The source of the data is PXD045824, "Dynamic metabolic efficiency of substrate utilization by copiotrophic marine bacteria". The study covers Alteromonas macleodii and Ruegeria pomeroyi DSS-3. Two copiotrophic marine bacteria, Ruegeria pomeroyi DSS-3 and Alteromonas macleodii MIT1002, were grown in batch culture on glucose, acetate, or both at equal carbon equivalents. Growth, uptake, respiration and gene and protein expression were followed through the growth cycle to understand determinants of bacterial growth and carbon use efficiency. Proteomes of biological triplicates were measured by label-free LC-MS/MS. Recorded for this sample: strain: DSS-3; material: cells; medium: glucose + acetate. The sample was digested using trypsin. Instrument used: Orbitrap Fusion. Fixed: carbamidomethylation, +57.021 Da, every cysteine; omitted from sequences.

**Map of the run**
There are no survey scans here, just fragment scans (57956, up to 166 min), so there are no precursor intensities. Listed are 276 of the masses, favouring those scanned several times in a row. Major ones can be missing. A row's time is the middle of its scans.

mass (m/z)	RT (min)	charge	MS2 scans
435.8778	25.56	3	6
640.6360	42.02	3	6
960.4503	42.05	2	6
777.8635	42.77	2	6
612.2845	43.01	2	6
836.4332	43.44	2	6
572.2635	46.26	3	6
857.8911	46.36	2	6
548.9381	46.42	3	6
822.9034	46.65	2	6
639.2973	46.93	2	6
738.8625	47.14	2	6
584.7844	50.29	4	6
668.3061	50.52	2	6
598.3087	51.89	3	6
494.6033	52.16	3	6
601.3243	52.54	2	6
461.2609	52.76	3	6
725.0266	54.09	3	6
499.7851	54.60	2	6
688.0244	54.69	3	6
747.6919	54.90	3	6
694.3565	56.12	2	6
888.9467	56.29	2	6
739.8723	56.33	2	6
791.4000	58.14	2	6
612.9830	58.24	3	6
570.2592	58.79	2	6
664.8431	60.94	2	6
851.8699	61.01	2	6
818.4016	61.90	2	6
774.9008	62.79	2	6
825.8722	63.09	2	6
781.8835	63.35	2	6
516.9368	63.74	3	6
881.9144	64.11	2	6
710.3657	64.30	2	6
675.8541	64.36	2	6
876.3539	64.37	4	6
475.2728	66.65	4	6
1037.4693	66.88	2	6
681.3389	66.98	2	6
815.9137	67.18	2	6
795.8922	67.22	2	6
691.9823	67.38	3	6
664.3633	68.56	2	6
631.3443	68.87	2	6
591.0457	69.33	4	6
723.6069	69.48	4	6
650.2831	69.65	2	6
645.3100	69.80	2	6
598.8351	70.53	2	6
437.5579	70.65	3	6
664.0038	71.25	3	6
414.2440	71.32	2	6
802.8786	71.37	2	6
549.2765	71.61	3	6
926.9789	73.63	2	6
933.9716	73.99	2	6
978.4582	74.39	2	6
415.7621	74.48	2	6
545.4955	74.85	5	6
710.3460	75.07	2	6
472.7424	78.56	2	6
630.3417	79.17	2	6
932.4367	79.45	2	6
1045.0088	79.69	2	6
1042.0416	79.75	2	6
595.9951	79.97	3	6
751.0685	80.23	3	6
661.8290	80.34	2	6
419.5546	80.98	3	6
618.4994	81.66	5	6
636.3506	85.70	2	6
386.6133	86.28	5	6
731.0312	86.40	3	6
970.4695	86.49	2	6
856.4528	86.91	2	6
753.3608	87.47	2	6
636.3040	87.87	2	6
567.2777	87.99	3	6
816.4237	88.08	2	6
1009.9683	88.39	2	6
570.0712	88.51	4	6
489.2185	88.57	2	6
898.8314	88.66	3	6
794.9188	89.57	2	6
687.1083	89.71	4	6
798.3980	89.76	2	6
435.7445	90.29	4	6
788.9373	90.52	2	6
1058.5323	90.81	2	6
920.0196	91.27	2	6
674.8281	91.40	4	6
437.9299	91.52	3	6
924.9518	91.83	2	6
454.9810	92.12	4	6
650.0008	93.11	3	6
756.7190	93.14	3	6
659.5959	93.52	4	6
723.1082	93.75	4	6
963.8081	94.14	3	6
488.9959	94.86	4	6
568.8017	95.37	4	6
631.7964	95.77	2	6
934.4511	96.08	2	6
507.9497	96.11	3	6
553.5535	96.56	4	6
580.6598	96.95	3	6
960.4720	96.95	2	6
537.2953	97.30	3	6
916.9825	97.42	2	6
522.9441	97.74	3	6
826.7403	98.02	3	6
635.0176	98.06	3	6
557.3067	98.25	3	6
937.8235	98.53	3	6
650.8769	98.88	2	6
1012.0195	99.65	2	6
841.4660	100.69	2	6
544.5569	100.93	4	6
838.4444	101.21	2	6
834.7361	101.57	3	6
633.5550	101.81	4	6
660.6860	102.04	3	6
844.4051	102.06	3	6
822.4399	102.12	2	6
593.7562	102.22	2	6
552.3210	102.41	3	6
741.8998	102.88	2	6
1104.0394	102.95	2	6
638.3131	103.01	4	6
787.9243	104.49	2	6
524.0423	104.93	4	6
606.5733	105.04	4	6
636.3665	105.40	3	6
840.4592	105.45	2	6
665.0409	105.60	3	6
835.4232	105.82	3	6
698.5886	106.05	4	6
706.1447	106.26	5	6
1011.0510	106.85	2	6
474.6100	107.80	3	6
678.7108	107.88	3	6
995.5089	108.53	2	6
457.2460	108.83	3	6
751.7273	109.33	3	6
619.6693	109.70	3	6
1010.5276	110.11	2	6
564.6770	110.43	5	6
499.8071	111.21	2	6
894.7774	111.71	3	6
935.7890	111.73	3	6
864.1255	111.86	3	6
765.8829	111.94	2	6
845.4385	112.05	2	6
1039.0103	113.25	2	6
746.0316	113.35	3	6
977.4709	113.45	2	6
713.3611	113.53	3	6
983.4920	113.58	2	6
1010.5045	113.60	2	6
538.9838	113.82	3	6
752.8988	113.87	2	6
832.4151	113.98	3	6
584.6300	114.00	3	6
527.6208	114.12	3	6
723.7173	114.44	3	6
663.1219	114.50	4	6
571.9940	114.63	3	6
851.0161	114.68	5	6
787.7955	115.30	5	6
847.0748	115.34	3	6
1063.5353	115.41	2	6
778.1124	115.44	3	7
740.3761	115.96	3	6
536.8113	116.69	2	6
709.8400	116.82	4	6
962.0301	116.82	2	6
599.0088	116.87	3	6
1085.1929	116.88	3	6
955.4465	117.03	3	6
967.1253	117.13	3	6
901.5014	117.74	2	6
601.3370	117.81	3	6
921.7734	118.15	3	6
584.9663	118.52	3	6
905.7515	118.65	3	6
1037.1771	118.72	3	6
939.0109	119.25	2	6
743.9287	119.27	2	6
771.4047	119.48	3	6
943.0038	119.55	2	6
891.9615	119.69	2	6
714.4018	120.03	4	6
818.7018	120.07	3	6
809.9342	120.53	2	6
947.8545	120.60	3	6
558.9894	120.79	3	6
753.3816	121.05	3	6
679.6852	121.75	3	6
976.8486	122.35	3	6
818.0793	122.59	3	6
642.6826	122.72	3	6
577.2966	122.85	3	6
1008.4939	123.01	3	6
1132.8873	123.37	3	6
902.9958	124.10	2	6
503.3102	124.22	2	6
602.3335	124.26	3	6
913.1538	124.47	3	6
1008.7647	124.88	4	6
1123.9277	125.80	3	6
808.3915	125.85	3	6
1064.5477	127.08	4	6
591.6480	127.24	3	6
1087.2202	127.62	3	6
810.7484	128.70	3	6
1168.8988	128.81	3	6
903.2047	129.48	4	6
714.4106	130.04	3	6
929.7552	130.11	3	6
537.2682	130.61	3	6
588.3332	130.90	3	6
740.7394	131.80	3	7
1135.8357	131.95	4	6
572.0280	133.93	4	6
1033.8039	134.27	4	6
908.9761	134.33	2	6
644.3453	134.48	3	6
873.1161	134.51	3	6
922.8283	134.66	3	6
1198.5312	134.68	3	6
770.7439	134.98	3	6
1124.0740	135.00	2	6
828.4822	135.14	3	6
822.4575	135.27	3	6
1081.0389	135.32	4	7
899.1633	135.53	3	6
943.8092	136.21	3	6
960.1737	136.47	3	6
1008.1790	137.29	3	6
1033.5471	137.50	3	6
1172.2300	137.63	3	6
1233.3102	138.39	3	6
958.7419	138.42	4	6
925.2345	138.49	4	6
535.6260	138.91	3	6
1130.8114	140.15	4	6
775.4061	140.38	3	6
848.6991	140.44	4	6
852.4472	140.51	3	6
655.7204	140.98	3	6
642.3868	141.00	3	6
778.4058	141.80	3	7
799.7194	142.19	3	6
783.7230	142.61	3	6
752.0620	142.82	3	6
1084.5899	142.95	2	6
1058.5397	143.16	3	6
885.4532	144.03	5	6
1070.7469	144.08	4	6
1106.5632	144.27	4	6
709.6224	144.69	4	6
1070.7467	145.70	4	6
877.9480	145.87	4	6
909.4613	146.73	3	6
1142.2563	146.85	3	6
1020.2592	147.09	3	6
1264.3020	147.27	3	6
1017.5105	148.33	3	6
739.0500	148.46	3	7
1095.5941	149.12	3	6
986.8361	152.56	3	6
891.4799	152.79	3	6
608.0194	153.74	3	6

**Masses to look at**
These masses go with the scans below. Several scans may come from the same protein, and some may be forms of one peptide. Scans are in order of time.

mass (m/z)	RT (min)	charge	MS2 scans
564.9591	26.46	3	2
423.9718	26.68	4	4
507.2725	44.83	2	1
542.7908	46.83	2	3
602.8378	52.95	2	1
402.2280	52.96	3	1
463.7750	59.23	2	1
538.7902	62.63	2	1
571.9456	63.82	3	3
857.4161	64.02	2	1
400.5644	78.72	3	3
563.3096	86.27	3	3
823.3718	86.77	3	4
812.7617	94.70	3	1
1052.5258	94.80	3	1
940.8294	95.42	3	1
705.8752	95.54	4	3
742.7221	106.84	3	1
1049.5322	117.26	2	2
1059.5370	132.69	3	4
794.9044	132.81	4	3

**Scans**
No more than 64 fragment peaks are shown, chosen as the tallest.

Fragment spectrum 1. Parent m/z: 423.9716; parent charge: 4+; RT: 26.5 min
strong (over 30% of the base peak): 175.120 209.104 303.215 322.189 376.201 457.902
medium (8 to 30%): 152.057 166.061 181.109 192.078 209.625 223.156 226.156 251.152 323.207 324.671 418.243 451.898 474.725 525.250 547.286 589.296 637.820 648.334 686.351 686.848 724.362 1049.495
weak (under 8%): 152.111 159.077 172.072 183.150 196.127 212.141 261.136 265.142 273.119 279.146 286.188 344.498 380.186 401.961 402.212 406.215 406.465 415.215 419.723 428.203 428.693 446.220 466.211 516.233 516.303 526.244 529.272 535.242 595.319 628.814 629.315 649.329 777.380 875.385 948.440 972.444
Interpreted peaks: 209.104 -> b2, 303.215 -> y2, 322.189 -> b3, 457.902 -> y12^3+, 175.120 -> y1, 648.334 -> y5, 474.725 -> y8^2+, 181.109 -> a2, 547.286 -> y4, 418.243 -> y3, 637.820 -> y11^2+, 525.250 -> y9^2+, 226.156 -> internal-PK, 324.671 -> y5^2+, 323.207 -> internal-PPK, 251.152 -> internal-HL, 589.296 -> y10^2+, 223.156 -> internal-HL-CO, 1049.495 -> y9, 686.848 -> y12^2+ isotope, 686.351 -> y12^2+, 209.625 -> y3^2+, 948.440 -> y8, 629.315 -> b12-H2O^2+, 406.465 -> y14^4+ isotope, 406.215 -> y14^4+, 466.211 -> y8-NH3^2+, 529.272 -> y4-H2O, 172.072 -> internal-GN, 628.814 -> y11-H2O^2+, 777.380 -> y6, 152.111 -> y2^2+, 159.077 -> internal-TG, 286.188 -> y2-NH3, 595.319 -> internal-PPKTGN, 265.142 -> y4-H2O^2+, 380.186 -> y6-H2O^2+, 273.119 -> internal-TGN
Possible peptides:
* AHLPPKTGNETEDKR - 0.99

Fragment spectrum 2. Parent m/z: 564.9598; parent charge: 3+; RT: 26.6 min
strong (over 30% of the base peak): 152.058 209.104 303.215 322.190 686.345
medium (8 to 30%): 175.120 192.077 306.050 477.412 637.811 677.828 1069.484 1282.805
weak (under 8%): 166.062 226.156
The same neutral mass as scan 1, at another charge and at about the same time. Shared peaks include that scan's b2, b3, y1, y2 and y12^2+.
Interpreted peaks: 209.104 -> b2, 686.345 -> y12^2+, 303.215 -> y2, 322.190 -> b3, 175.120 -> y1, 677.828 -> y12-NH3^2+, 226.156 -> internal-PK
Possible peptides:
* AHLPPKTGNETEDKR - 0.90

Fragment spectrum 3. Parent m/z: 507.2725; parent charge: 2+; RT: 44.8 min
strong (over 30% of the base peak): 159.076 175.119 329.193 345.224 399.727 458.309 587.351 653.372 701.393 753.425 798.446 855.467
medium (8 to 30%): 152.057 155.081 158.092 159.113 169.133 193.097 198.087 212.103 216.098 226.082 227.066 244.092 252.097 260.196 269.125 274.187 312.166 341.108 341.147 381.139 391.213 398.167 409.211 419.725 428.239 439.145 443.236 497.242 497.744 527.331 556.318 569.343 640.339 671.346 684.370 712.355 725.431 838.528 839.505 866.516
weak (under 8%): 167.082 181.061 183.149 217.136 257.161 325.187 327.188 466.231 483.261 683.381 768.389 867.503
Interpreted peaks: 345.224 -> y3, 701.393 -> y6, 458.309 -> y4, 175.119 -> y1, 855.467 -> y8, 399.727 -> y7^2+, 587.351 -> y5, 798.446 -> y7, 159.076 -> b2, 155.081 -> internal-GP, 212.103 -> internal-PN, 274.187 -> y2, 684.370 -> y6-NH3, 391.213 -> y7-NH3^2+, 216.098 -> b3, 428.239 -> y8^2+, 341.147 -> internal-PNE, 398.167 -> internal-GPNE, 419.725 -> y8-NH3^2+, 269.125 -> internal-GPN, 158.092 -> y1-NH3, 198.087 -> b3-H2O, 569.343 -> y5-H2O, 683.381 -> y6-H2O, 257.161 -> y2-NH3
Possible peptides:
* SAGPNEIAVR - 0.99
Looks chimeric with: QDDPLNPGR/2 at m/z 506.25, with 244.092 -> b2, 329.193 -> y3, 443.236 -> y4, 556.318 -> y5, 653.372 -> y6

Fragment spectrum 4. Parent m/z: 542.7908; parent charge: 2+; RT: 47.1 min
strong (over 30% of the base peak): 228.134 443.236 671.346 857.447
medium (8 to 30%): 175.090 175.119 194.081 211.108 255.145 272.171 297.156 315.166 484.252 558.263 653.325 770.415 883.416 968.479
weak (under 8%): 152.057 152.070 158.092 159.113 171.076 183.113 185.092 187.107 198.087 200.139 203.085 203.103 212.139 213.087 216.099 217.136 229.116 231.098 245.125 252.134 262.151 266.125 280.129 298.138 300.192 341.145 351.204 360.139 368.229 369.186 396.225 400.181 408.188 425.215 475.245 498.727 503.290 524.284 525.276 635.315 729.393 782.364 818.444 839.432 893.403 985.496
Interpreted peaks: 857.447 -> y8, 443.236 -> y4, 671.346 -> y6, 228.134 -> b2, 558.263 -> y5, 211.108 -> b2-NH3, 297.156 -> b3-H2O, 255.145 -> y2-NH3, 770.415 -> y7, 272.171 -> y2, 315.166 -> b3, 968.479 -> y9-NH3, 484.252 -> y9-H2O^2+, 175.119 -> y1, 198.087 -> internal-QS-H2O, 200.139 -> a2, 396.225 -> b4-H2O, 159.113 -> internal-SV-CO, 187.107 -> internal-SV, 839.432 -> y8-H2O, 369.186 -> y3-NH3, 216.099 -> internal-QS, 158.092 -> y1-NH3, 985.496 -> y9, 298.138 -> b3-NH3, 229.116 -> internal-LD, 300.192 -> internal-SVL, 400.181 -> internal-LDGN
Possible peptides:
* VQSVLDGNPR - 0.99

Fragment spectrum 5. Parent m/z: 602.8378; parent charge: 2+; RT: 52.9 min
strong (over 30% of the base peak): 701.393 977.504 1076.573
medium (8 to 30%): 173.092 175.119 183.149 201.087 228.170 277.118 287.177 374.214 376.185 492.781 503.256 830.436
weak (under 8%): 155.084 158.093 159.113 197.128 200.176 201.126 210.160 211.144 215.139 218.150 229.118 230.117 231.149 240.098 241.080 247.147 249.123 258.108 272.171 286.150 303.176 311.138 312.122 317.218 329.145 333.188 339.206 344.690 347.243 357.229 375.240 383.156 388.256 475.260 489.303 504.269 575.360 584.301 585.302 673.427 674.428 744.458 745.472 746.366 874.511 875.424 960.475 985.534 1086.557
Interpreted peaks: 977.504 -> y8, 701.393 -> y6, 1076.573 -> y9, 830.436 -> y7, 175.119 -> y1, 374.214 -> y3, 503.256 -> y4, 277.118 -> internal-FE, 228.170 -> b2, 376.185 -> internal-VFE, 210.160 -> b2-H2O, 249.123 -> internal-FE-CO, 200.176 -> a2, 211.144 -> b2-NH3, 357.229 -> b3-H2O, 286.150 -> y2-NH3, 229.118 -> internal-EV, 158.093 -> y1-NH3, 585.302 -> y5-NH3, 960.475 -> y8-NH3, 303.176 -> y2, 347.243 -> a3, 375.240 -> b3
Possible peptides:
* KVFEVVEAQR - 0.99
Looks chimeric with: AEQEAAITAVAK/2 at m/z 601.32, with 201.087 -> b2, 218.150 -> y2, 317.218 -> y3, 329.145 -> b3, 388.256 -> y4, 489.303 -> y5, 673.427 -> y7, 744.458 -> y8

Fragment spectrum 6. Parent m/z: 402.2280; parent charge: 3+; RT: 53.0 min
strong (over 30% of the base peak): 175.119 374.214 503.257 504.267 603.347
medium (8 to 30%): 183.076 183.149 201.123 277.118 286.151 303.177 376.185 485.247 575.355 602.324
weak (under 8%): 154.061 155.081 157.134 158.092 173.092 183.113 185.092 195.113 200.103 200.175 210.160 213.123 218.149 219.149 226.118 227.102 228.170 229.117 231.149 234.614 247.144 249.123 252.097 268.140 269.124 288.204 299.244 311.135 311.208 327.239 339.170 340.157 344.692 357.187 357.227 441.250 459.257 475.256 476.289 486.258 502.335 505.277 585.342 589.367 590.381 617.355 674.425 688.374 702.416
Same neutral mass as scan 5, at another charge and at about the same time. Recurring here: scan 5's b2, y1, y2, y3 and y4.
Interpreted peaks: 503.257 -> y4, 374.214 -> y3, 175.119 -> y1, 603.347 -> b5, 602.324 -> y5, 485.247 -> y4-H2O, 286.151 -> y2-NH3, 575.355 -> a5, 376.185 -> internal-VFE, 277.118 -> internal-FE, 303.177 -> y2, 201.123 -> internal-EV-CO, 585.342 -> b5-H2O, 200.103 -> internal-AQ, 158.092 -> y1-NH3, 200.175 -> a2, 229.117 -> internal-EV, 357.187 -> y3-NH3, 357.227 -> b3-H2O, 249.123 -> internal-FE-CO, 702.416 -> b6, 219.149 -> internal-VF-CO, 475.256 -> internal-VFEV, 228.170 -> b2, 247.144 -> internal-VF, 210.160 -> b2-H2O, 674.425 -> a6
Possible peptides:
* KVFEVVEAQR - 0.99

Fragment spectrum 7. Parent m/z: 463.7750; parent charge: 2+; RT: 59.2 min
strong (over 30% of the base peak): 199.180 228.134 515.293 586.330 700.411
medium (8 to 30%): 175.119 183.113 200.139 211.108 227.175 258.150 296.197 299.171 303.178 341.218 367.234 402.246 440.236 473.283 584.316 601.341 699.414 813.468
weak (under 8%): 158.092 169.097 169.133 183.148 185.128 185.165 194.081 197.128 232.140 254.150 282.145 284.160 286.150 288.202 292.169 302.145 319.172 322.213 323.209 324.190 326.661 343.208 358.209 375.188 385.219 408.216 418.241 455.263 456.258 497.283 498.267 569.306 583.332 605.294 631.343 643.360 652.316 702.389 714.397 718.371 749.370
Interpreted peaks: 515.293 -> y5, 228.134 -> b2, 586.330 -> y6, 699.414 -> y7, 341.218 -> b3, 211.108 -> b2-NH3, 175.119 -> y1, 299.171 -> internal-NLA, 200.139 -> a2, 258.150 -> y5^2+, 498.267 -> y5-NH3, 169.133 -> internal-PV-CO, 319.172 -> y3, 158.092 -> y1-NH3, 302.145 -> y3-NH3, 418.241 -> y4, 169.097 -> internal-AP, 197.128 -> internal-PV, 284.160 -> internal-PVS, 497.283 -> y5-H2O, 455.263 -> p-NH3^2+, 569.306 -> y6-NH3, 323.209 -> b3-H2O, 324.190 -> b3-NH3, 185.128 -> internal-LA, 232.140 -> y2
Possible peptides:
* LNLAPVSGR - 0.99
Looks chimeric with: LLVQAVGAR/2 at m/z 463.79, with 227.175 -> b2, 303.178 -> y3, 402.246 -> y4, 473.283 -> y5, 601.341 -> y6, 700.411 -> y7

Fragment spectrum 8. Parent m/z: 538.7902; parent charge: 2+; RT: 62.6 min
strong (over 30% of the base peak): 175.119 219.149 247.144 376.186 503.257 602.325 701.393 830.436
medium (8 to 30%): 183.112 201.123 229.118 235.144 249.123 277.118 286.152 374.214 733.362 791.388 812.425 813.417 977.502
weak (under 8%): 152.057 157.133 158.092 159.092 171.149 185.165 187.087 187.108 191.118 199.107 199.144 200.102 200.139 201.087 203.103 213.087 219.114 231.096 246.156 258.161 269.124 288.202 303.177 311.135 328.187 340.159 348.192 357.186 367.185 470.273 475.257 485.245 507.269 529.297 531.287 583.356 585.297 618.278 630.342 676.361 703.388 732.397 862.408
Against scan 5, the neutral mass is about 128.10 Da lighter. The peaks in common include that scan's y1, y2, y3, y4, y6, y7 and y8. Shifted by that mass: that scan's b3 to 247.144 (b2 here).
Interpreted peaks: 219.149 -> a2, 830.436 -> y7, 602.325 -> y5, 701.393 -> y6, 247.144 -> b2, 503.257 -> y4, 175.119 -> y1, 376.186 -> b3, 374.214 -> y3, 277.118 -> internal-FE, 977.502 -> y8, 249.123 -> internal-FE-CO, 229.118 -> internal-EV, 201.123 -> internal-EV-CO, 812.425 -> y7-H2O, 286.152 -> y2-NH3, 813.417 -> y7-NH3, 357.186 -> y3-NH3, 303.177 -> y2, 158.092 -> y1-NH3, 199.144 -> internal-VV, 171.149 -> internal-VV-CO, 200.102 -> internal-AQ, 475.257 -> b4, 348.192 -> a3, 485.245 -> y4-H2O, 585.297 -> y5-NH3, 328.187 -> internal-EVV, 201.087 -> internal-EA
Possible peptides:
* VFEVVEAQR - 0.99

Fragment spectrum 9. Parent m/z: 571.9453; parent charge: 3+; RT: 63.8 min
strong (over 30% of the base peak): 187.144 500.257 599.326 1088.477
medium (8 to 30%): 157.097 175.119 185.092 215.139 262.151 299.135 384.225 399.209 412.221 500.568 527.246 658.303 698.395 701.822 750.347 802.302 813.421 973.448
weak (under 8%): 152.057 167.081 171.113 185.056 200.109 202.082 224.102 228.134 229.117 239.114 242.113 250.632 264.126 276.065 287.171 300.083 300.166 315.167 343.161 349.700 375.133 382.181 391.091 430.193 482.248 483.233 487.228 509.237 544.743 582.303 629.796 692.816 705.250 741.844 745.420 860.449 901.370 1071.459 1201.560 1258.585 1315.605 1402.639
Interpreted peaks: 187.144 -> a2, 500.257 -> y4, 599.326 -> y5, 1088.477 -> y9, 399.209 -> y3, 698.395 -> y6, 973.448 -> y8, 750.347 -> y14^2+, 701.822 -> y13^2+, 813.421 -> y7, 299.135 -> internal-PSGG, 157.097 -> internal-PS-CO, 262.151 -> y2, 527.246 -> internal-PSGGID, 215.139 -> b2, 412.221 -> internal-PSGGI, 185.092 -> internal-PS, 500.568 -> y14^3+, 658.303 -> y12^2+, 175.119 -> y1, 1402.639 -> y13, 276.065 -> internal-DC, 391.091 -> internal-DCD, 544.743 -> y9^2+, 202.082 -> internal-SGG, 487.228 -> y8^2+, 224.102 -> internal-PSG-H2O, 242.113 -> internal-PSG, 171.113 -> internal-GI, 250.632 -> y4^2+, 300.166 -> y5^2+, 343.161 -> internal-GGID, 629.796 -> y11^2+, 239.114 -> internal-TH, 315.167 -> internal-SGGI, 1258.585 -> y11, 200.109 -> y3^2+, 483.233 -> y4-NH3, 692.816 -> y13-H2O^2+, 1201.560 -> y10, 229.117 -> internal-ID, 382.181 -> y3-NH3, 349.700 -> y6^2+, 228.134 -> internal-GGI, 375.133 -> internal-CDV, 482.248 -> y4-H2O, 1071.459 -> y9-NH3, 167.081 -> internal-PS-H2O, 582.303 -> y5-NH3
Possible peptides:
* TLPSGGIDCDVVTHSR - 0.99

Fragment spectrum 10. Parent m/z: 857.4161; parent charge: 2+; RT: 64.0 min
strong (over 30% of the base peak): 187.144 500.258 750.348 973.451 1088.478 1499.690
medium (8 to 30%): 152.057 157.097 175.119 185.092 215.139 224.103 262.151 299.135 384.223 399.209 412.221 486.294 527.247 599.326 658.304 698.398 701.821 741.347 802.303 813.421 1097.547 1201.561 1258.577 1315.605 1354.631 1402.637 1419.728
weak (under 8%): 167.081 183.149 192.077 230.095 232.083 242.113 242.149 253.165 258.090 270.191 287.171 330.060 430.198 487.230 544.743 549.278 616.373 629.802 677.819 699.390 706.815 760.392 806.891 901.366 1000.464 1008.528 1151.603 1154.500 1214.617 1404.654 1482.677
Same neutral mass as scan 9, in a different charge state and at about the same time. Recurring here: that scan's y9, y9^2+, y10, y11, y12^2+, y13, y13^2+ and y14^2+.
Interpreted peaks: 750.348 -> y14^2+, 187.144 -> a2, 1088.478 -> y9, 500.258 -> y4, 1499.690 -> y14, 973.451 -> y8, 599.326 -> y5, 1402.637 -> y13, 299.135 -> internal-PSGG, 698.398 -> y6, 701.821 -> y13^2+, 175.119 -> y1, 185.092 -> internal-PS, 399.209 -> y3, 262.151 -> y2, 527.247 -> internal-PSGGID, 412.221 -> internal-PSGGI, 658.304 -> y12^2+, 813.421 -> y7, 215.139 -> b2, 157.097 -> internal-PS-CO, 741.347 -> y14-H2O^2+, 1258.577 -> y11, 224.103 -> internal-PSG-H2O, 1201.561 -> y10, 242.113 -> internal-PSG, 544.743 -> y9^2+, 167.081 -> internal-PS-H2O, 806.891 -> y15^2+, 487.230 -> y8^2+
Possible peptides:
* TLPSGGIDCDVVTHSR - 0.99

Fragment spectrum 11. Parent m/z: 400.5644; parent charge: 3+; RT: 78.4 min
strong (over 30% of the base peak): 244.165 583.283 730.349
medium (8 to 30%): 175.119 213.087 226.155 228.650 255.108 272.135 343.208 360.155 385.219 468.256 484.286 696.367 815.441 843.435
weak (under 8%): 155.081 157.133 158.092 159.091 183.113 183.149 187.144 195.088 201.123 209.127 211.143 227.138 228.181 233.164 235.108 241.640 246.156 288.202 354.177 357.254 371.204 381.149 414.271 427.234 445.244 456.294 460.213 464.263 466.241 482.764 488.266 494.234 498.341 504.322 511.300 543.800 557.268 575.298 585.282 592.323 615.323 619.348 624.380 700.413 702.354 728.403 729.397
Interpreted peaks: 244.165 -> y2, 843.435 -> b7, 815.441 -> a7, 385.219 -> b3, 226.155 -> y2-H2O, 696.367 -> b6, 468.256 -> internal-DRVP, 484.286 -> b4, 360.155 -> internal-PDF, 543.800 -> y9^2+, 456.294 -> a4, 201.123 -> a2, 504.322 -> y4, 371.204 -> internal-DRV, 619.348 -> y5, 227.138 -> y2-NH3
Possible peptides:
* IDRVPDFIPK - 0.99

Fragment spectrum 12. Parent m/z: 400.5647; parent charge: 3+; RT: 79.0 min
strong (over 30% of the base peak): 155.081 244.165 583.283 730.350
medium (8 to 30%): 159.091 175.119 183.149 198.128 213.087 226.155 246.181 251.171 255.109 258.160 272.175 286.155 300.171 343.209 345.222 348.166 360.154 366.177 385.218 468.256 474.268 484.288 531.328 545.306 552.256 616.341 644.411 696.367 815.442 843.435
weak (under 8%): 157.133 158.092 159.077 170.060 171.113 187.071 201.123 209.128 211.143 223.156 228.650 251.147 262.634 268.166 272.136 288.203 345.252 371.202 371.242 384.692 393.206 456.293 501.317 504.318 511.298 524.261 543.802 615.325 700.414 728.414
Same precursor as scan 11. Shared peaks include scan 11's b3, b4, b6, b7, y2, y4 and y9^2+.
Interpreted peaks: 244.165 -> y2, 843.435 -> b7, 815.442 -> a7, 385.218 -> b3, 226.155 -> y2-H2O, 696.367 -> b6, 468.256 -> internal-DRVP, 360.154 -> internal-PDF, 484.288 -> b4, 201.123 -> a2, 543.802 -> y9^2+, 456.293 -> a4, 504.318 -> y4, 371.202 -> internal-DRV
Possible peptides:
* IDRVPDFIPK - 0.99

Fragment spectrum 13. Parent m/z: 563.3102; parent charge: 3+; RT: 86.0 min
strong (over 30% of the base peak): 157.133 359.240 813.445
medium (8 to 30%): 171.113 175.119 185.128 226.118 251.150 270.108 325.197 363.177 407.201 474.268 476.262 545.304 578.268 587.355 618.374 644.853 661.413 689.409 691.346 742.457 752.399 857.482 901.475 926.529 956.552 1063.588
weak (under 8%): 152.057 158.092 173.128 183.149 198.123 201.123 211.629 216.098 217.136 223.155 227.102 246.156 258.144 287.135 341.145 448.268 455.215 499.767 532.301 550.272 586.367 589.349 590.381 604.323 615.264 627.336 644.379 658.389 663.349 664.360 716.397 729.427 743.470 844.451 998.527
Interpreted peaks: 813.445 -> y7, 157.133 -> a2, 359.240 -> y3, 175.119 -> y1, 185.128 -> b2, 926.529 -> y8, 1063.588 -> y9, 226.118 -> internal-PQ, 752.399 -> y14^2+, 644.853 -> y11^2+, 363.177 -> internal-PQH, 251.150 -> internal-HL, 587.355 -> y5, 476.262 -> internal-PQHL, 474.268 -> y4, 223.155 -> internal-HL-CO, 216.098 -> internal-SGA, 532.301 -> y9^2+, 201.123 -> internal-LS, 716.397 -> y6, 246.156 -> y2, 173.128 -> internal-LS-CO, 227.102 -> internal-PE, 455.215 -> internal-PELD, 158.092 -> y1-NH3, 258.144 -> internal-LSG, 198.123 -> internal-PQ-CO
Possible peptides:
* ALSGAPQHLPELDLAR - 0.99

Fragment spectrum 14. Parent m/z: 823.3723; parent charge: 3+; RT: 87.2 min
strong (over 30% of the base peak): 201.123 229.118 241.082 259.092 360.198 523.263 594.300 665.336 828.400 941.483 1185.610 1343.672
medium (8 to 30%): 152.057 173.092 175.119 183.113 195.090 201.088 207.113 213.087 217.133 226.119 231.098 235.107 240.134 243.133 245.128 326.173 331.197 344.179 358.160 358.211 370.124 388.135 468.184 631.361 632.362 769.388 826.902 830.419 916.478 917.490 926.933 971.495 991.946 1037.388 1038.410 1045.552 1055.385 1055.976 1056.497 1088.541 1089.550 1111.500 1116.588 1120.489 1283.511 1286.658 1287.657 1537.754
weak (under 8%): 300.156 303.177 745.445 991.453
Interpreted peaks: 201.123 -> a2, 229.118 -> b2, 1185.610 -> y11, 828.400 -> y8, 665.336 -> y7, 594.300 -> y6, 523.263 -> y5, 1343.672 -> y13, 360.198 -> y4, 259.092 -> internal-EE, 241.082 -> internal-EE-H2O, 941.483 -> y9, 175.119 -> y1, 245.128 -> internal-PF, 1120.489 -> y21^2+, 358.160 -> b3, 1283.511 -> b12, 370.124 -> internal-EEE-H2O, 217.133 -> internal-PF-CO, 1287.657 -> y12 isotope, 1111.500 -> y21-H2O^2+, 388.135 -> internal-EEE, 231.098 -> internal-EE-CO, 926.933 -> y18^2+, 1055.976 -> y20^2+, 1286.658 -> y12, 991.946 -> y19^2+ isotope, 235.107 -> internal-YA, 201.088 -> internal-EA, 358.211 -> internal-PFL, 1537.754 -> y15, 173.092 -> internal-EA-CO, 207.113 -> internal-YA-CO, 991.453 -> y19^2+, 303.177 -> y3
Possible peptides:
* VEEEEAEDGHGTPFLYAAYGGAR - 0.99

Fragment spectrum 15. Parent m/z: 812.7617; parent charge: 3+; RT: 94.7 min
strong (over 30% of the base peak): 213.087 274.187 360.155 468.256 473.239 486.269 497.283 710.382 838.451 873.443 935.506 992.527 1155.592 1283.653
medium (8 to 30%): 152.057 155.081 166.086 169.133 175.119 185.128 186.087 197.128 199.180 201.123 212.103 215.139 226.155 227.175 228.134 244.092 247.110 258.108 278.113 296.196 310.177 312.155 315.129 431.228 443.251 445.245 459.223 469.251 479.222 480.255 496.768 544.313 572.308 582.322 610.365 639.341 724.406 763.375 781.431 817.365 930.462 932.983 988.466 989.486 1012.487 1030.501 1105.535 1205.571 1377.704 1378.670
Interpreted peaks: 497.283 -> y5, 935.506 -> y10, 992.527 -> y11, 360.155 -> internal-PDF, 468.256 -> y10^2+, 213.087 -> internal-PD, 1283.653 -> y14, 473.239 -> internal-PDFI, 838.451 -> y9, 1155.592 -> y12, 175.119 -> y1, 572.308 -> b5, 459.223 -> b4, 544.313 -> a5, 197.128 -> b2, 169.133 -> a2, 496.768 -> y11^2+, 781.431 -> y8, 932.983 -> y19^2+, 610.365 -> y6, 155.081 -> internal-GP, 431.228 -> a4, 312.155 -> b3, 639.341 -> internal-PKDQIG, 244.092 -> internal-DQ, 582.322 -> internal-PKDQI, 724.406 -> y7, 480.255 -> y5-NH3, 212.103 -> internal-GPG, 226.155 -> internal-PK, 228.134 -> internal-NI
Possible peptides:
* VPDFIPKDQIGAYGPGGNIPAGPR - 0.99

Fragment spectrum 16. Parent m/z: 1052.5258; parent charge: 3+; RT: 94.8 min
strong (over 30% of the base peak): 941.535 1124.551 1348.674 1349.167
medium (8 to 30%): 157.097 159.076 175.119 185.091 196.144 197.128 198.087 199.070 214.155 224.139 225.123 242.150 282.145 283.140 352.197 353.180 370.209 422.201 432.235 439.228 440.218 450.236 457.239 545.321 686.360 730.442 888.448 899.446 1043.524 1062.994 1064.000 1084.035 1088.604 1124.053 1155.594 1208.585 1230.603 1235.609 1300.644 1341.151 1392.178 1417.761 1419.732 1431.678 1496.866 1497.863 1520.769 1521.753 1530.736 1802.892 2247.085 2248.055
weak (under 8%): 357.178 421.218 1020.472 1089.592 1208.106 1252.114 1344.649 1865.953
Interpreted peaks: 1349.167 -> y25^2+ isotope, 1348.674 -> y25^2+, 1124.551 -> y20^2+ isotope, 941.535 -> y8, 1431.678 -> y12, 242.150 -> b2, 353.180 -> b3-NH3, 214.155 -> a2, 175.119 -> y1, 1124.053 -> y20^2+, 457.239 -> b4, 450.236 -> internal-PPSPA, 439.228 -> b4-H2O, 1530.736 -> y13, 282.145 -> internal-SPP, 432.235 -> y3, 283.140 -> internal-PGQ, 370.209 -> b3, 224.139 -> b2-H2O, 440.218 -> b4-NH3, 352.197 -> b3-H2O, 225.123 -> b2-NH3, 185.091 -> internal-SP, 730.442 -> y6, 1230.603 -> y10, 159.076 -> internal-SA, 545.321 -> y4, 1392.178 -> y26^2+, 888.448 -> b9-H2O, 2247.085 -> y20, 157.097 -> internal-SP-CO, 1043.524 -> b11-NH3, 1344.649 -> y11, 1208.106 -> y22^2+
Possible peptides:
* QLQSPPSPAPGQYSALVSNCEPNGKLWAR isolated at M+3 - 0.85
* QLQSPPSPAPGQ(deam)YSALVSNCEPNGKLWAR isolated at M+2 - 0.15
The extra dalton could be deamidation or an isotope peak.

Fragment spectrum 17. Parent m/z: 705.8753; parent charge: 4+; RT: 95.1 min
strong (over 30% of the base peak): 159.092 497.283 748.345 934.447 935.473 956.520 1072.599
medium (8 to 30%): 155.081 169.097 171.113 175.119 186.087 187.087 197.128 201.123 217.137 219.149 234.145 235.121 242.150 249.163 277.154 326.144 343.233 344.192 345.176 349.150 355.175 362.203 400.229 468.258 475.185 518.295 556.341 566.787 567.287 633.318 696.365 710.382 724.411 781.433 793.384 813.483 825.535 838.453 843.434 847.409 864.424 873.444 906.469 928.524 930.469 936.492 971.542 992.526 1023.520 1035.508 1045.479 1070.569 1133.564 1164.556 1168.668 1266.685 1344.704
Compared with scan 15, the neutral mass is about 384.21 Da heavier. Shared peaks include that scan's y1, y5, y7, y8, y9, y10^2+ and y11. Moved by the same mass: scan 15's b3 to 696.365 (b6 here), b4 to 843.434 (b7 here), b5 to 956.520 (b8 here).
Interpreted peaks: 497.283 -> y5, 956.520 -> b8, 468.258 -> y10^2+, 843.434 -> b7, 696.365 -> b6, 838.453 -> y9, 242.150 -> internal-IGA, 928.524 -> a8, 781.433 -> y8, 326.144 -> internal-PGGN, 992.526 -> y11, 349.150 -> internal-GAYG, 175.119 -> y1, 201.123 -> a2, 906.469 -> b16-NH3^2+, 400.229 -> y4, 724.411 -> y7
Possible peptides:
* IDRVPDFIPKDQIGAYGPGGNIPAGPR - 0.90
Looks chimeric with: IYGQFSPAWQSVDDGVQSK/3 at m/z 704.67, with 234.145 -> y2, 277.154 -> b2, 362.203 -> y3, 518.295 -> y5, 633.318 -> y6, 748.345 -> y7, 793.384 -> b7, 864.424 -> b8, 934.447 -> y9

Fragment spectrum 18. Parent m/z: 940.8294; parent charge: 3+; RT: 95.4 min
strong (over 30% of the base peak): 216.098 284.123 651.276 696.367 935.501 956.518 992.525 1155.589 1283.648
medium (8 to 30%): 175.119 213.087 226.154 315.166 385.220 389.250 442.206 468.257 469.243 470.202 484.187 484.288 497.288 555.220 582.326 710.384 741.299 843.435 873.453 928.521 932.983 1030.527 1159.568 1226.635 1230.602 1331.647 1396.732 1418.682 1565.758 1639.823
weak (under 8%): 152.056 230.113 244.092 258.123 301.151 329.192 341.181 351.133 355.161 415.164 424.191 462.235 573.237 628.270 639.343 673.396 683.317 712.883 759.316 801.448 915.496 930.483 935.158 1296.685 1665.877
Same neutral mass as scan 17, at another charge and at about the same time. Recurring here: scan 17's b6, b7, b8, y1, y5, y10^2+ and y11.
Interpreted peaks: 956.518 -> b8, 1283.648 -> y14, 992.525 -> y11, 216.098 -> internal-DQ-CO, 935.501 -> y10, 1155.589 -> y12, 696.367 -> b6, 843.435 -> b7, 497.288 -> y5, 928.521 -> a8, 582.326 -> b10-H2O^2+, 932.983 -> y19^2+, 213.087 -> internal-PD, 175.119 -> y1, 1226.635 -> y13, 226.154 -> internal-PK, 385.220 -> b3, 468.257 -> y10^2+, 1396.732 -> y15, 1639.823 -> y17, 469.243 -> internal-PKDQ, 484.288 -> b4, 1296.685 -> b11, 244.092 -> internal-DQ, 639.343 -> internal-PKDQIG, 341.181 -> internal-PKD, 329.192 -> y3, 935.158 -> p-NH3^3+, 1665.877 -> b15, 712.883 -> b12^2+
Possible peptides:
* IDRVPDFIPKDQIGAYGPGGNIPAGPR - 0.99

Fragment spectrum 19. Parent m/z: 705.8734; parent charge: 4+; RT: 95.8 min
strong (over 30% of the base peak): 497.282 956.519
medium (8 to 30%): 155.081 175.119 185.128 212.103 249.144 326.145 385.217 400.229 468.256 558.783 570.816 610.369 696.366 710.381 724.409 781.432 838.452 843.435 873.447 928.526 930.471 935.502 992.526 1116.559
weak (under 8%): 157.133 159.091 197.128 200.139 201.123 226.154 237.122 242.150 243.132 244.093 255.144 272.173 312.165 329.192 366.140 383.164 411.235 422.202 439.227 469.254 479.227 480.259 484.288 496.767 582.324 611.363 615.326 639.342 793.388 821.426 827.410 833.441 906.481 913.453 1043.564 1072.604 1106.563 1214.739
The same neutral mass as scan 18, in a different charge state and at about the same time. Recurring here: that scan's b7, b8, y1, y3, y5, y10, y10^2+ and y11.
Interpreted peaks: 497.282 -> y5, 956.519 -> b8, 843.435 -> b7, 935.502 -> y10, 696.366 -> b6, 468.256 -> y10^2+, 838.452 -> y9, 928.526 -> a8, 326.145 -> internal-PGGN, 781.432 -> y8, 992.526 -> y11, 249.144 -> y5^2+, 610.369 -> y6, 175.119 -> y1, 724.409 -> y7, 400.229 -> y4, 155.081 -> internal-GP, 385.217 -> b3, 212.103 -> internal-GPG, 329.192 -> y3, 496.767 -> y11^2+, 480.259 -> y5-NH3, 484.288 -> b4, 639.342 -> internal-PKDQIG, 242.150 -> internal-QI, 312.165 -> y3-NH3, 244.093 -> internal-DQ, 439.227 -> internal-PGGNI, 226.154 -> internal-PK, 582.324 -> internal-PKDQI, 201.123 -> a2, 272.173 -> y2, 255.144 -> y2-NH3, 197.128 -> internal-VP, 821.426 -> y9-NH3
Possible peptides:
* IDRVPDFIPKDQIGAYGPGGNIPAGPR - 0.99

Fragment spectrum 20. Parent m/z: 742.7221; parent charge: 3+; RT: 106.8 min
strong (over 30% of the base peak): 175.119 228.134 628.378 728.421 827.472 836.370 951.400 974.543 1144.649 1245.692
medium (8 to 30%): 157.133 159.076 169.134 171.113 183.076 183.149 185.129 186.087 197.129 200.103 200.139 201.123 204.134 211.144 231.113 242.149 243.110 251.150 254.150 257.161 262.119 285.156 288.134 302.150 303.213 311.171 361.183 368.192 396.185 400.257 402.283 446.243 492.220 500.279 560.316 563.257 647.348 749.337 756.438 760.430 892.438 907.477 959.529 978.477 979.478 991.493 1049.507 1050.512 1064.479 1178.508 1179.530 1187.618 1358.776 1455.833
Interpreted peaks: 628.378 -> y5, 974.543 -> y8, 827.472 -> y7, 1144.649 -> y10, 728.421 -> y13^2+, 228.134 -> b3, 1245.692 -> y11, 756.438 -> y6, 907.477 -> y17^2+, 402.283 -> y3, 285.156 -> b4, 186.087 -> internal-GQ, 200.103 -> internal-AQ, 171.113 -> internal-GL, 183.149 -> internal-PL-CO, 1455.833 -> y13, 200.139 -> a3, 396.185 -> b5-NH3, 243.110 -> internal-GQG, 211.144 -> internal-PL, 159.076 -> internal-TG, 257.161 -> y4-H2O^2+, 1358.776 -> y12, 303.213 -> y2
Possible peptides:
* GGLGQGADDPLTGLFAQPEVRK - 0.99

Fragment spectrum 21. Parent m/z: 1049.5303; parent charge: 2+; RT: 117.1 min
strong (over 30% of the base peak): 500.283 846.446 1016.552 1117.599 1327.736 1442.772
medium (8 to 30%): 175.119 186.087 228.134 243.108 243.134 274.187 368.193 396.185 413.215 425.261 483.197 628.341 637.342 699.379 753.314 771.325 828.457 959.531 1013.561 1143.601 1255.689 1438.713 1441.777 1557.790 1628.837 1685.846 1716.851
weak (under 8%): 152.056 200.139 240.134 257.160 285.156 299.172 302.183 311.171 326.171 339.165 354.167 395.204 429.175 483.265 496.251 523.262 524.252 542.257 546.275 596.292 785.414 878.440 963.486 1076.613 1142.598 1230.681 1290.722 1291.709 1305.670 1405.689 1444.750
Relative to scan 20, this peptide measures about 128.10 Da lighter. Shared peaks include scan 20's b3 and b4. Moved by the same mass: that scan's y2 to 175.119 (y1 here), y3 to 274.187 (y2 here), y5 to 500.283 (y4 here), y6 to 628.341 (y5 here), y7 to 699.379 (y6 here).
Interpreted peaks: 1327.736 -> y12, 500.283 -> y4, 1016.552 -> y9, 846.446 -> y7, 1442.772 -> y13, 1117.599 -> y10, 1685.846 -> y16, 1557.790 -> y14, 175.119 -> y1, 699.379 -> y6, 274.187 -> y2, 628.341 -> y5, 228.134 -> b3, 186.087 -> internal-GQ, 771.325 -> b9, 396.185 -> b5-NH3, 1628.837 -> y15, 753.314 -> b9-H2O, 959.531 -> y8, 413.215 -> b5, 243.108 -> internal-GQG, 523.262 -> b7-H2O, 1230.681 -> y11, 257.160 -> y2-NH3, 285.156 -> b4, 299.172 -> internal-LGQ, 200.139 -> a3, 524.252 -> b7-NH3, 395.204 -> b5-H2O, 326.171 -> internal-DPL
Possible peptides:
* GGLGQGADDPLTGLFAQPEVR - 0.99

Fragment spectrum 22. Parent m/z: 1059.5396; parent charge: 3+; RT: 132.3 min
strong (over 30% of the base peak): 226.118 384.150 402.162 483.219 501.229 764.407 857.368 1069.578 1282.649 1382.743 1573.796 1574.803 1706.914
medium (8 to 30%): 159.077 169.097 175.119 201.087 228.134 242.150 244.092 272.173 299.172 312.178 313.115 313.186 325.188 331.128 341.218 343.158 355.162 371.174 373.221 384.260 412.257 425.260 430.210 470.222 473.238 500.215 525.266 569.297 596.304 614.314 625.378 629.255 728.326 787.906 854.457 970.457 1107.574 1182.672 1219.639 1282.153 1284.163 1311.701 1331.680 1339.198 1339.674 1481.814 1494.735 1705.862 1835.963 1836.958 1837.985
Interpreted peaks: 1069.578 -> y9, 1706.914 -> y15, 384.150 -> b5-H2O, 501.229 -> b6, 483.219 -> b6-H2O, 402.162 -> b5, 1382.743 -> y12, 226.118 -> internal-PQ, 1282.649 -> y23^2+ isotope, 244.092 -> internal-ADG, 629.255 -> internal-PAMAEE, 1182.672 -> y10, 1836.958 -> y16 isotope, 313.115 -> b4-H2O, 175.119 -> y1, 228.134 -> internal-QV, 1835.963 -> y16, 1311.701 -> y11, 169.097 -> internal-PA, 1282.153 -> y23^2+, 500.215 -> internal-PAMAE, 299.172 -> internal-QVA, 614.314 -> b7, 325.188 -> internal-PQV, 425.260 -> y3, 525.266 -> internal-PQVAE, 341.218 -> internal-GAVL, 371.174 -> internal-PAMA, 596.304 -> b7-H2O, 625.378 -> y5, 159.077 -> b2, 331.128 -> b4, 355.162 -> internal-EPQ, 312.178 -> y2, 1481.814 -> y13, 201.087 -> internal-AE, 473.238 -> a6
Possible peptides:
* SADGAVLPAMAEEVEPQVAELPAFETVLHR - 0.99
Looks chimeric with: AAIGVMPQELNLDPFFTPR/2 at m/z 1058.55, with 272.173 -> y2, 313.186 -> b4, 373.221 -> y3, 412.257 -> b5, 764.407 -> y6, 1219.639 -> y10, 1573.796 -> y13

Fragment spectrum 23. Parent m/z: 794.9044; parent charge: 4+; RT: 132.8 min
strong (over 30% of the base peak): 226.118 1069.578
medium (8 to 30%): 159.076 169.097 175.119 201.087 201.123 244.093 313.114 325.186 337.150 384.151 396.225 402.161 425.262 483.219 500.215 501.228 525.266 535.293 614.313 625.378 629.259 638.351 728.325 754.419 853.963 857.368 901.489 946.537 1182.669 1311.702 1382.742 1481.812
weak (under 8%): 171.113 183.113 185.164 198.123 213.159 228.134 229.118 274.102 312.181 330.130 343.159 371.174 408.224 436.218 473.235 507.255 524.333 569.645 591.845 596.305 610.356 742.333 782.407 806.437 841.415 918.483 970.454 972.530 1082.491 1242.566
Same neutral mass as scan 22, at another charge. Shared peaks include scan 22's y2, y3, y5, y9, y10, y11, y12 and y13.
Interpreted peaks: 1069.578 -> y9, 226.118 -> internal-PQ, 384.151 -> b5-H2O, 325.186 -> internal-PQV, 535.293 -> y9^2+, 1382.742 -> y12, 853.963 -> y15^2+, 1182.669 -> y10, 629.259 -> internal-PAMAEE, 525.266 -> internal-PQVAE, 638.351 -> internal-PQVAEL, 501.228 -> b6, 625.378 -> y5, 483.219 -> b6-H2O, 1311.702 -> y11, 402.161 -> b5, 201.087 -> internal-AE, 500.215 -> internal-PAMAE, 169.097 -> internal-PA, 754.419 -> y6, 614.313 -> b7, 244.093 -> internal-ADG, 901.489 -> y7, 1481.812 -> y13, 201.123 -> internal-TV, 425.262 -> y3, 175.119 -> y1, 396.225 -> internal-PQVA, 159.076 -> b2, 313.114 -> b4-H2O, 228.134 -> internal-QV, 569.645 -> y15^3+, 972.530 -> y8, 596.305 -> b7-H2O, 229.118 -> internal-EV, 371.174 -> internal-PAMA, 343.159 -> internal-DGAV, 312.181 -> y2, 198.123 -> internal-PQ-CO, 782.407 -> b9, 274.102 -> b3, 183.113 -> internal-TV-H2O, 213.159 -> internal-VL, 171.113 -> internal-AV, 524.333 -> y4, 473.235 -> a6, 185.164 -> internal-VL-CO, 1242.566 -> b13, 918.483 -> y16^2+, 330.130 -> internal-AEE
Possible peptides:
* SADGAVLPAMAEEVEPQVAELPAFETVLHR - 0.99

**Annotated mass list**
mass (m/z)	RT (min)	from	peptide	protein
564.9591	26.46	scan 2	AHLPPKTGNETEDKR	Uncharacterized protein (Q5LLA3)
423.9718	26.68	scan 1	AHLPPKTGNETEDKR	Uncharacterized protein (Q5LLA3)
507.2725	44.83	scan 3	SAGPNEIAVR	Uncharacterized protein (Q5LLA3)
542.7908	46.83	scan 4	VQSVLDGNPR	Uncharacterized protein (Q5LLA3)
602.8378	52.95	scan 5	KVFEVVEAQR	Uncharacterized protein (Q5LLA3)
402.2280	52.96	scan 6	KVFEVVEAQR	Uncharacterized protein (Q5LLA3)
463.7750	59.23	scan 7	LNLAPVSGR	Uncharacterized protein (Q5LLA3)
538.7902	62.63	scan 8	VFEVVEAQR	Uncharacterized protein (Q5LLA3)
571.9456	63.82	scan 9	TLPSGGIDCDVVTHSR	Uncharacterized protein (Q5LLA3)
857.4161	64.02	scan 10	TLPSGGIDCDVVTHSR	Uncharacterized protein (Q5LLA3)
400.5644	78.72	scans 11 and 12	IDRVPDFIPK	Uncharacterized protein (Q5LLA3)
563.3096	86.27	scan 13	ALSGAPQHLPELDLAR	Uncharacterized protein (Q5LLA3)
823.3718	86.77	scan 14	VEEEEAEDGHGTPFLYAAYGGAR	Uncharacterized protein (Q5LLA3)
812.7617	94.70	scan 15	VPDFIPKDQIGAYGPGGNIPAGPR	Uncharacterized protein (Q5LLA3)
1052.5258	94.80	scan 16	QLQSPPSPAPGQYSALVSNCEPNGKLWAR isolated at M+3	Uncharacterized protein (Q5LLA3)
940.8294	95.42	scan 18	IDRVPDFIPKDQIGAYGPGGNIPAGPR	Uncharacterized protein (Q5LLA3)
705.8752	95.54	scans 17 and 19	IDRVPDFIPKDQIGAYGPGGNIPAGPR	Uncharacterized protein (Q5LLA3)
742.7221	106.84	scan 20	GGLGQGADDPLTGLFAQPEVRK	Uncharacterized protein (Q5LLA3)
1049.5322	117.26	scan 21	GGLGQGADDPLTGLFAQPEVR	Uncharacterized protein (Q5LLA3)
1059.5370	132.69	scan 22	SADGAVLPAMAEEVEPQVAELPAFETVLHR	Uncharacterized protein (Q5LLA3)
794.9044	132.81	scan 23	SADGAVLPAMAEEVEPQVAELPAFETVLHR	Uncharacterized protein (Q5LLA3)

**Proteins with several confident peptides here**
- Scans 1, 2, 3, 4, 5, 6, 7, 8, 9, 10, 11, 12, 13, 14, 15, 16, 17, 18, 19, 20, 21, 22 and 23: 16 peptides of Uncharacterized protein (SPOA0123, Q5LLA3). These scans cover residues 45-75, 84-93, 212-220, 286-301, 401-429, 455-481, 501-516, 523-552, 593-615, 625-639 and 661-670 of its 986 residues.